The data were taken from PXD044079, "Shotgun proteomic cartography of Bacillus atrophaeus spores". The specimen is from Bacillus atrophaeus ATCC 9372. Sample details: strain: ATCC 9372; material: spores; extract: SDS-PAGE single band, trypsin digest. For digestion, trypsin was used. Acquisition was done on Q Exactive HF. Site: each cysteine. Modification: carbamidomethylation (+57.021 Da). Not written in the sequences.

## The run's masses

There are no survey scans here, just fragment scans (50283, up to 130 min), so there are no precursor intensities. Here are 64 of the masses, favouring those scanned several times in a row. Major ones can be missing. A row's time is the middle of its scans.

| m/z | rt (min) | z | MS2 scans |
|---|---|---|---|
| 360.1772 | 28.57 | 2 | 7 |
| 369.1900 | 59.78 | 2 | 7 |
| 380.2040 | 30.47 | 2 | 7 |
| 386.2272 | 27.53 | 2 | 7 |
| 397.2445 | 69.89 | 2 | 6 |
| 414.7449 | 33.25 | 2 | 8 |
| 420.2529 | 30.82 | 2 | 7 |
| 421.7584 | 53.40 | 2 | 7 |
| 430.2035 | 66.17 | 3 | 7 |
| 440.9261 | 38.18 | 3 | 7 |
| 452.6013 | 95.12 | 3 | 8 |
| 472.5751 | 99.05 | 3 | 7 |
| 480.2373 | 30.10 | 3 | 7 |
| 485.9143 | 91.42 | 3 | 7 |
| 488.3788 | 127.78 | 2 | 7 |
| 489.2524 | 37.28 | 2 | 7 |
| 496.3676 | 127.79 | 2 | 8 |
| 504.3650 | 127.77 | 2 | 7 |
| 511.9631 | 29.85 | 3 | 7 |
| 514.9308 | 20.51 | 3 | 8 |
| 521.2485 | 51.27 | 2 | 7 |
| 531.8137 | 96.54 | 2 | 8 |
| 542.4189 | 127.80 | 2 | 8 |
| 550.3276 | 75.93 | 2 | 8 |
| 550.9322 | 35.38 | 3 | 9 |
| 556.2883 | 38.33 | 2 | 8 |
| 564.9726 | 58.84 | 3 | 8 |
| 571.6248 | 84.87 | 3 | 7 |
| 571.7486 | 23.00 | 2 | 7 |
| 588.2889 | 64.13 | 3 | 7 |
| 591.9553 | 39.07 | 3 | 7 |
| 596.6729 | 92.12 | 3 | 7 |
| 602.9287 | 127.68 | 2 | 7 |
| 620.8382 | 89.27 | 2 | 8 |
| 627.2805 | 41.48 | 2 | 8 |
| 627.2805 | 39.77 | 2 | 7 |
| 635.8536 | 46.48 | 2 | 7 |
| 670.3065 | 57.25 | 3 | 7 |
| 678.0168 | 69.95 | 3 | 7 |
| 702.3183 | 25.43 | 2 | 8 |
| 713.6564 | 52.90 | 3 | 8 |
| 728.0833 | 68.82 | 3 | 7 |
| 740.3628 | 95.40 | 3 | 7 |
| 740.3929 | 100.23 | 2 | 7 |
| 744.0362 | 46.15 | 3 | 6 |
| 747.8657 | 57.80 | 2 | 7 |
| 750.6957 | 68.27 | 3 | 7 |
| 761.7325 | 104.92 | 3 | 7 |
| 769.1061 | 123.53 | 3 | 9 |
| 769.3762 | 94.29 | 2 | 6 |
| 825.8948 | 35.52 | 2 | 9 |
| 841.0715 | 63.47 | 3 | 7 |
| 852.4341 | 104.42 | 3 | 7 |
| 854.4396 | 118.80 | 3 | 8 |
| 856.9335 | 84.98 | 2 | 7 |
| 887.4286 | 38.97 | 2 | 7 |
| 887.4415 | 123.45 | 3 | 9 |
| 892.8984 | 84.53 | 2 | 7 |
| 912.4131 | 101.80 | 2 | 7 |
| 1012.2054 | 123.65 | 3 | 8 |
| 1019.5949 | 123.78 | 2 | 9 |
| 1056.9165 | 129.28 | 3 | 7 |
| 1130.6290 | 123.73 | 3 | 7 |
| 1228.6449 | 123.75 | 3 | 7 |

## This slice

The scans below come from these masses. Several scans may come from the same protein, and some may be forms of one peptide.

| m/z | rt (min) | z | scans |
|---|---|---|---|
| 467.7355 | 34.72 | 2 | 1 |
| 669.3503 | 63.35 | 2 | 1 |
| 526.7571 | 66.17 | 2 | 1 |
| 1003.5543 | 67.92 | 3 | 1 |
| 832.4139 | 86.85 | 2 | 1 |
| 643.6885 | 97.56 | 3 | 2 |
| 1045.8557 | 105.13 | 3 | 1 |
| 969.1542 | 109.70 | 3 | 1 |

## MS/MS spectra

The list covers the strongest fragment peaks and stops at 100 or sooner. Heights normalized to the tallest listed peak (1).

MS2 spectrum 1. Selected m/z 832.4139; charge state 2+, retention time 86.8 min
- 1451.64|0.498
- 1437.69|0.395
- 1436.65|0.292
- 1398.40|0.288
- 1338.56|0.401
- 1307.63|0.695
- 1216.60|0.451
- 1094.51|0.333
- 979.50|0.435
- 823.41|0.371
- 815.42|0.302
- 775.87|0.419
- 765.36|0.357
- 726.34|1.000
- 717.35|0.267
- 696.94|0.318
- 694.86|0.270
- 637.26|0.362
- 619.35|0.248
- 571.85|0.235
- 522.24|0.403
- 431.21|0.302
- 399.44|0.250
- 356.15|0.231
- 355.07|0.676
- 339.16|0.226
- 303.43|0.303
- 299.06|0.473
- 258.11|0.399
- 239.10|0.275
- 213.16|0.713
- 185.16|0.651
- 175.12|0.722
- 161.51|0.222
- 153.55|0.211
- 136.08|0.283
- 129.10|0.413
Fragment ions: 175.12 (y1 +R), 522.24 (y4 +MSE), 637.26 (y5 +D), 765.36 (y6 +K), 979.50 (y8 +TL), 1094.51 (y9 +D), 1451.64 (y12 +LDE), 726.34 (y12++), 775.87 (y13++ +V), 213.16 (b2 +IV), 431.21 (y7-NH3++), 185.16 (a2), 823.41 (precursor-H2O++)
Match: IVLDEDTLKDMSER
Confidence in the match: 99%
Source protein: UDP-N-acetylglucosamine--N-acetylmuramyl-(pentapeptide) pyrophosphoryl-undecaprenol N-acetylglucosamine transferase (murG, A0ABM5LW61)

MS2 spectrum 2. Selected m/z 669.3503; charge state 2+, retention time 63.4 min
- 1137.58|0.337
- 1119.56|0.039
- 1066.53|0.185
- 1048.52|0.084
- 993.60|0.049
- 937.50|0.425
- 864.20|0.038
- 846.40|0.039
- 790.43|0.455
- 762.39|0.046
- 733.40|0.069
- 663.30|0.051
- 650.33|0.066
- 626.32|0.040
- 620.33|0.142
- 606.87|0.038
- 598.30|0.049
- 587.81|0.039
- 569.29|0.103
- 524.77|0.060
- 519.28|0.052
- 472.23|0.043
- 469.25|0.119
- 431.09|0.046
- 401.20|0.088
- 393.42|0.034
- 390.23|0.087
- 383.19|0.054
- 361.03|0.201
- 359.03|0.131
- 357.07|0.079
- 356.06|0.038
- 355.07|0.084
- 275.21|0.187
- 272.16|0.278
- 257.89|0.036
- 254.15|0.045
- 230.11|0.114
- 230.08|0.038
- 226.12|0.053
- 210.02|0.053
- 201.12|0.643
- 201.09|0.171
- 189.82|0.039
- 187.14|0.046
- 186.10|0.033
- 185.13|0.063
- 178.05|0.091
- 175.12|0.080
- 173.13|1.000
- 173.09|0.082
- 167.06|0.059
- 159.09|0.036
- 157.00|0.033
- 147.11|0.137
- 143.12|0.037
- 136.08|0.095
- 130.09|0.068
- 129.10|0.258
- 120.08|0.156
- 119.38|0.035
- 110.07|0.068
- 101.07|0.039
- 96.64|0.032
Fragment ions: 147.11 (y1 +K), 275.21 (y2 +K), 390.23 (y3 +D), 519.28 (y4 +E), 620.33 (y5 +T), 733.40 (y6 +L), 790.43 (y7 +G), 937.50 (y8 +F), 469.25 (y8++), 1066.53 (y9 +E), 1137.58 (y10 +A), 569.29 (y10++), 201.12 (b2 +SL), 272.16 (b3 +A), 401.20 (b4 +E), 129.10 (y1-H2O), 130.09 (y1-NH3), 1048.52 (y9-H2O), 524.77 (y9-H2O++), 1119.56 (y10-H2O), 254.15 (b3-H2O), 383.19 (b4-H2O), 173.13 (a2), 173.09 (AE-CO internal), 185.13 (LA internal), 201.09 (AE internal), 120.08 (immonium F)
Match: SLAEFGLTEDKK
Confidence in the match: 99%
Source protein: UDP-N-acetylglucosamine--N-acetylmuramyl-(pentapeptide) pyrophosphoryl-undecaprenol N-acetylglucosamine transferase (murG, A0ABM5LW61)

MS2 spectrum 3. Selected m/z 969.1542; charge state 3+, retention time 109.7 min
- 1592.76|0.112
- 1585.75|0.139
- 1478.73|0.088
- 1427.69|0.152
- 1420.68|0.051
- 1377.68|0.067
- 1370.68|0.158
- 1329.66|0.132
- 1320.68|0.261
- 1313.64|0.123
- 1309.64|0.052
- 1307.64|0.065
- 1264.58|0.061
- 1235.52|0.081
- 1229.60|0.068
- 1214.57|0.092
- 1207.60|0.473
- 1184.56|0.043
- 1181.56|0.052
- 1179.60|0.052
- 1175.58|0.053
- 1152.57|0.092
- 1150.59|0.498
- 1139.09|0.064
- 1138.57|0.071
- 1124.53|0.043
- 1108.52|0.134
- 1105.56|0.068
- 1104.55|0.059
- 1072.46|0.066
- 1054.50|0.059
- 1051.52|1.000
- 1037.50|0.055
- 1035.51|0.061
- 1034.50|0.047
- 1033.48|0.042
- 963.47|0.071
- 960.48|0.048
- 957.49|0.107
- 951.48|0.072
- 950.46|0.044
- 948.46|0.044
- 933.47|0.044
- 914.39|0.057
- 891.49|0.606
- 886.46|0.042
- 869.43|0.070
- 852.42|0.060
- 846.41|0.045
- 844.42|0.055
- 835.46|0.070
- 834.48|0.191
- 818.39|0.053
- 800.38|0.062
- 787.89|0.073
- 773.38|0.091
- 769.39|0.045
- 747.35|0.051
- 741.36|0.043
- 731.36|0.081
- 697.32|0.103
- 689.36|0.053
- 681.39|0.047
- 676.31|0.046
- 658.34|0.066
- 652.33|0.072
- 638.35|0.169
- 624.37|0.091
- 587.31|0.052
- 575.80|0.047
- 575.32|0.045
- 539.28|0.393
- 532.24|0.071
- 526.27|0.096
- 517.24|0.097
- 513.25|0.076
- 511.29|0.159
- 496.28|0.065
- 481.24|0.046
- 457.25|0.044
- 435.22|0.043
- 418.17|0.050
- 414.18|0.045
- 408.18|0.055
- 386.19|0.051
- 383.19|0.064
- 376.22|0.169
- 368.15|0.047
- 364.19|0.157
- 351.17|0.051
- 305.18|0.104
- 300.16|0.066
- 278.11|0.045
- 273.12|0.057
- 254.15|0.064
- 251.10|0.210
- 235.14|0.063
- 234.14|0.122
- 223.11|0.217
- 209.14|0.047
Fragment ions: 234.14 (y2 +SK), 305.18 (y3 +A), 376.22 (y4 +A), 539.28 (y5 +Y), 638.35 (y6 +V), 834.48 (y8 +PV), 891.49 (y9 +G), 1051.52 (y10 +C), 526.27 (y10++), 1150.59 (y11 +V), 575.80 (y11++), 1313.64 (y12 +Y), 1370.68 (y13 +G), 1427.69 (y14 +G), 1585.75 (y16 +GT), 251.10 (b2 +SY), 364.19 (b3 +L), 435.22 (b4 +A), 697.32 (b6 +DF), 1037.50 (b9 +KPD), 1108.52 (b10 +A), 1207.60 (b11 +V), 1320.68 (b12 +I), 1377.68 (b13 +G), 689.36 (b13++), 1478.73 (b14 +T), 1034.50 (y10-NH3), 532.24 (b5-H2O), 652.33 (b12-NH3++), 731.36 (b14-NH3++), 787.89 (b16-H2O++), 869.43 (b17-H2O++), 1175.58 (b23-NH3++), 223.11 (a2), 1179.60 (a11), 963.47 (precursor-NH3+++), 254.15 (GPV internal), 273.12 (GTGG internal), 278.11 (GGY internal), 300.16 (LAD internal), 383.19 (PDAV internal), 414.18 (VCGP internal), 496.28 (PDAVI internal), 1035.51 (y10-NH3 13C)
Match: SYLADFKPDAVIGTGGYVCGPVVYAASK
Confidence in the match: 99%
Source protein: UDP-N-acetylglucosamine--N-acetylmuramyl-(pentapeptide) pyrophosphoryl-undecaprenol N-acetylglucosamine transferase (murG, A0ABM5LW61)

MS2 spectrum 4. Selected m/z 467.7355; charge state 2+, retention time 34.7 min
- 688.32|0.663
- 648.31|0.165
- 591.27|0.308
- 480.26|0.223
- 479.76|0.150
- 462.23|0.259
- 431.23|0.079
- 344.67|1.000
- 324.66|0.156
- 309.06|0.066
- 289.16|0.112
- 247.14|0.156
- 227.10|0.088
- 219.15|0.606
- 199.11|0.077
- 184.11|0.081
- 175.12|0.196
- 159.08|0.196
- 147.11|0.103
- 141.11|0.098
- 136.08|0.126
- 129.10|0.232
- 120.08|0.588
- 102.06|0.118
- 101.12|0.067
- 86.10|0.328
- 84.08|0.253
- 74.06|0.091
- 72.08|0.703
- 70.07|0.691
Fragment ions: 175.12 (y1 +R), 462.23 (y4 +EAS), 591.27 (y5 +E), 688.32 (y6 +P), 344.67 (y6++), 247.14 (b2 +FV), 219.15 (a2), 159.08 (AS internal), 199.11 (PE-CO internal), 227.10 (PE internal), 70.07 (immonium P), 72.08 (immonium V), 102.06 (immonium E), 120.08 (immonium F)
Match: FVPEEASR
Confidence in the match: 98%
Source protein: NAD-dependent protein deacetylase (cobB, A0ABN3ZBB2)

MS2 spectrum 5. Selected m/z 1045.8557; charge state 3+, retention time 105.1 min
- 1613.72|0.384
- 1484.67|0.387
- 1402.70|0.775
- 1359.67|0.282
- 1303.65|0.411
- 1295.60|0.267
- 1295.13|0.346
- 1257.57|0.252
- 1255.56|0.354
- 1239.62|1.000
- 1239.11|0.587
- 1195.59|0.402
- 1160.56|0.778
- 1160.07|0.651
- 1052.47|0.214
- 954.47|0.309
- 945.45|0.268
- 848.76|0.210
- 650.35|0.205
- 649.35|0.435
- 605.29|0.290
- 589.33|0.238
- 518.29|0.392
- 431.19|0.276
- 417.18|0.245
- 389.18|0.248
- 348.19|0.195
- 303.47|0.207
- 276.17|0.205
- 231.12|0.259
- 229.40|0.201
Fragment ions: 649.35 (y5), 1402.70 (y11), 1160.07 (y21++), 1195.59 (y22++ +A), 1239.11 (y23++ +S), 1359.67 (y25++ +LQ), 231.12 (b2 +VM), 417.18 (b4 +GE), 1255.56 (b14-H2O), 389.18 (a4), 431.19 (MGEL internal), 1239.62 (y23++ 13C)
Match: VMGELQSAGGAASNMVTKPFLHQMPEYLK as its M+1 isotope
Confidence in the match: 90%
Source protein: UDP-N-acetylglucosamine--N-acetylmuramyl-(pentapeptide) pyrophosphoryl-undecaprenol N-acetylglucosamine transferase (murG, A0ABM5LW61)

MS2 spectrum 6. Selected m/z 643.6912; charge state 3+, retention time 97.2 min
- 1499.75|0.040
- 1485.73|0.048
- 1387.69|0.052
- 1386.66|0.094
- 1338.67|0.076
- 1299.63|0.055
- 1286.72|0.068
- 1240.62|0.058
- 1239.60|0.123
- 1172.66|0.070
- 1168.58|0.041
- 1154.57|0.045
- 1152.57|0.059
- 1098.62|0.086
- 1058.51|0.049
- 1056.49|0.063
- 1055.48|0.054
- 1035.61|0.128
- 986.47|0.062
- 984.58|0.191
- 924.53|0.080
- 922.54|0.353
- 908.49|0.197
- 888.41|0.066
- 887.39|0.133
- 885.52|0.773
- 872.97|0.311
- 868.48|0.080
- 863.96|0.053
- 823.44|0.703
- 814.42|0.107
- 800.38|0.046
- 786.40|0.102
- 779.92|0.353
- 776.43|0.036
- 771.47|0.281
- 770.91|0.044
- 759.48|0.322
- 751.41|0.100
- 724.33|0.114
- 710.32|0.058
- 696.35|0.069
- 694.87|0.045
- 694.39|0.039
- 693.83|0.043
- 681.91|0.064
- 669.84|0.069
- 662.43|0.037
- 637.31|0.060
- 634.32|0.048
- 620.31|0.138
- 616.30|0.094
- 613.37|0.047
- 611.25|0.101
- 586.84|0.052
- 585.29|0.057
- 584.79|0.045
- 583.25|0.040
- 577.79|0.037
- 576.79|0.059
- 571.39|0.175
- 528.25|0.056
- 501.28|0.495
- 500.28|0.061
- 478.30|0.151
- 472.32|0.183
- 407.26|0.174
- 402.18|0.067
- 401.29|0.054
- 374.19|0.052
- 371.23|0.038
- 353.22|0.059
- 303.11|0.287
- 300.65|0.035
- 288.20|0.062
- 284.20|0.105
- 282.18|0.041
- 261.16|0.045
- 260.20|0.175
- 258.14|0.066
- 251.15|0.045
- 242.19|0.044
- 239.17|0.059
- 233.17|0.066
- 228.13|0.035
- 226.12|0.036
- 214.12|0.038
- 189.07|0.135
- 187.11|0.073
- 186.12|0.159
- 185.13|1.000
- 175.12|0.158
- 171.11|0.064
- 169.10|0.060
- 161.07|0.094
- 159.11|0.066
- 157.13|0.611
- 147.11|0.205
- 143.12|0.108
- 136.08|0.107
Fragment ions: 147.11 (y1 +K), 260.20 (y2 +I), 407.26 (y3 +F), 478.30 (y4 +A), 662.43 (y6 +AL), 759.48 (y7 +P), 922.54 (y8 +Y), 1035.61 (y9 +I), 586.84 (y10++ +H), 1286.72 (y12 +GG), 694.39 (y13++ +T), 751.41 (y15++ +GG), 779.92 (y16++ +G), 823.44 (y17++ +S), 872.97 (y18++ +V), 908.49 (y19++ +A), 185.13 (b2 +IA), 284.20 (b3 +V), 371.23 (b4 +S), 634.32 (b14++), 1338.67 (b15 +A), 669.84 (b15++), 242.19 (y2-H2O), 770.91 (y16-H2O++), 814.42 (y17-H2O++), 863.96 (y18-H2O++), 353.22 (b4-H2O), 1152.57 (b13-H2O), 576.79 (b13-H2O++), 157.13 (a2), 143.12 (AV-CO internal), 159.11 (VS-CO internal), 169.10 (PA internal), 171.11 (AV internal), 187.11 (VS internal), 233.17 (FI-CO internal), 258.14 (AVS internal), 261.16 (FI internal), 282.18 (PAL internal), 500.28 (PALAF internal), 136.08 (immonium Y)
Match: IAVSGGGTGGHIYPALAFIK
Confidence in the match: 99%
Source protein: UDP-N-acetylglucosamine--N-acetylmuramyl-(pentapeptide) pyrophosphoryl-undecaprenol N-acetylglucosamine transferase (murG, A0ABM5LW61)
Probably mixed in: GMNVNEAVALIR/2 at m/z 643.85, with 175.12 (y1), 189.07 (b2), 288.20 (y2), 303.11 (b3), 401.29 (y3), 402.18 (b4), 472.32 (y4), 571.39 (y5), 771.47 (y7), 885.52 (y8), 984.58 (y9), 1098.62 (y10)

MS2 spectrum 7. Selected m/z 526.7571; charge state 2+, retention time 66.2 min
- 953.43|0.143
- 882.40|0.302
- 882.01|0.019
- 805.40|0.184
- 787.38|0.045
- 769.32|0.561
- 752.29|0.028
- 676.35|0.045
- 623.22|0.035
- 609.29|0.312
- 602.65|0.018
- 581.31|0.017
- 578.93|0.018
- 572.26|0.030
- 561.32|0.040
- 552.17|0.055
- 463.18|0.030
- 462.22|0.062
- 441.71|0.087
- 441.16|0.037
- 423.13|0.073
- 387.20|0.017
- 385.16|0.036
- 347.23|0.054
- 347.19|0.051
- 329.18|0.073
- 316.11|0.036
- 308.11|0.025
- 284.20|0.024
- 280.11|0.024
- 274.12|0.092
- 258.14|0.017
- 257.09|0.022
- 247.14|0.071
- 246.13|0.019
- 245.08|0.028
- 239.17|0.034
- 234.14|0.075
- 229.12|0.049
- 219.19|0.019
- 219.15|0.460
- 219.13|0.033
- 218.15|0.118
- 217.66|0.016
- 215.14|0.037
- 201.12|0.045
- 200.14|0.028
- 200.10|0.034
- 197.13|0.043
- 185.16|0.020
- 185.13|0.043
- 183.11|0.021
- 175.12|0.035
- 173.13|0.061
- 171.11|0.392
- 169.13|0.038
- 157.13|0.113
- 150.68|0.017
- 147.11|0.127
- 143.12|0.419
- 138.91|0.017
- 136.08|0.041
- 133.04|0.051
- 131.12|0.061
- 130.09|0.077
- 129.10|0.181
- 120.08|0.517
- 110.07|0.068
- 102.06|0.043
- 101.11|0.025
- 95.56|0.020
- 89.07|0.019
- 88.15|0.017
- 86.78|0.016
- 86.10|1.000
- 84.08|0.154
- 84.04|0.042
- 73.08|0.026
Fragment ions: 147.11 (y1 +K), 218.15 (y2 +A), 347.19 (y3 +E), 462.22 (y4 +D), 609.29 (y5 +F), 769.32 (y6 +C), 385.16 (y6++), 882.40 (y7 +I), 441.71 (y7++), 953.43 (y8 +A), 171.11 (b2 +VA), 284.20 (b3 +I), 129.10 (y1-H2O), 130.09 (y1-NH3), 200.14 (y2-H2O), 201.12 (y2-NH3), 329.18 (y3-H2O), 752.29 (y6-NH3), 143.12 (a2), 157.13 (AI-CO internal), 185.13 (AI internal), 245.08 (DE internal), 246.13 (IC-CO internal), 274.12 (IC internal), 280.11 (CF-CO internal), 308.11 (CF internal), 316.11 (DEA internal), 423.13 (CFD internal), 463.18 (FDEA internal), 552.17 (CFDE internal), 84.04 (immonium E-H2O), 84.08 (immonium K-NH3), 86.10 (immonium L/I), 101.11 (immonium K), 102.06 (immonium E), 120.08 (immonium F), 133.04 (immonium C(cam))
Match: VAICFDEAK
Confidence in the match: 99%
Source protein: UDP-N-acetylglucosamine--N-acetylmuramyl-(pentapeptide) pyrophosphoryl-undecaprenol N-acetylglucosamine transferase (murG, A0ABM5LW61)
Probably mixed in: FVEDVDLSK/2 at m/z 526.27, with 234.14 (y2), 247.14 (b2), 347.23 (y3), 561.32 (y5), 676.35 (y6), 805.40 (y7)

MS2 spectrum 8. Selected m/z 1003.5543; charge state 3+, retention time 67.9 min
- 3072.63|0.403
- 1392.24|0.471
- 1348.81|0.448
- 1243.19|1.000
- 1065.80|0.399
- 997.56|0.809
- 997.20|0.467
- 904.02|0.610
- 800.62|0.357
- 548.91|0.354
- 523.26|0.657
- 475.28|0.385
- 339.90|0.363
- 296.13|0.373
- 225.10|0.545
Fragment ions: none made
Match: no confident match

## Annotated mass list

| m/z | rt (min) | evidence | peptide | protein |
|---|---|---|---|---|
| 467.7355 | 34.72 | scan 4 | FVPEEASR | cobB |
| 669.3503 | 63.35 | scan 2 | SLAEFGLTEDKK | murG |
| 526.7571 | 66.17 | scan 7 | VAICFDEAK | murG |
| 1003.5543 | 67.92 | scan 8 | not assigned | - |
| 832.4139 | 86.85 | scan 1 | IVLDEDTLKDMSER | murG |
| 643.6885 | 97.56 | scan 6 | IAVSGGGTGGHIYPALAFIK | murG |
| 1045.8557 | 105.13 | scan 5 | VMGELQSAGGAASNMVTKPFLHQMPEYLK as its M+1 isotope | murG |
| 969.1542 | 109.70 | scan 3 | SYLADFKPDAVIGTGGYVCGPVVYAASK | murG |

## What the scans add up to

- Scans 1, 2, 3, 5, 6 and 7: 6 peptides of UDP-N-acetylglucosamine--N-acetylmuramyl-(pentapeptide) pyrophosphoryl-undecaprenol N-acetylglucosamine transferase (murG, A0ABM5LW61). These scans cover residues 3-22, 86-113, 141-149, 176-187, 231-259 and 329-342 of its 364 residues.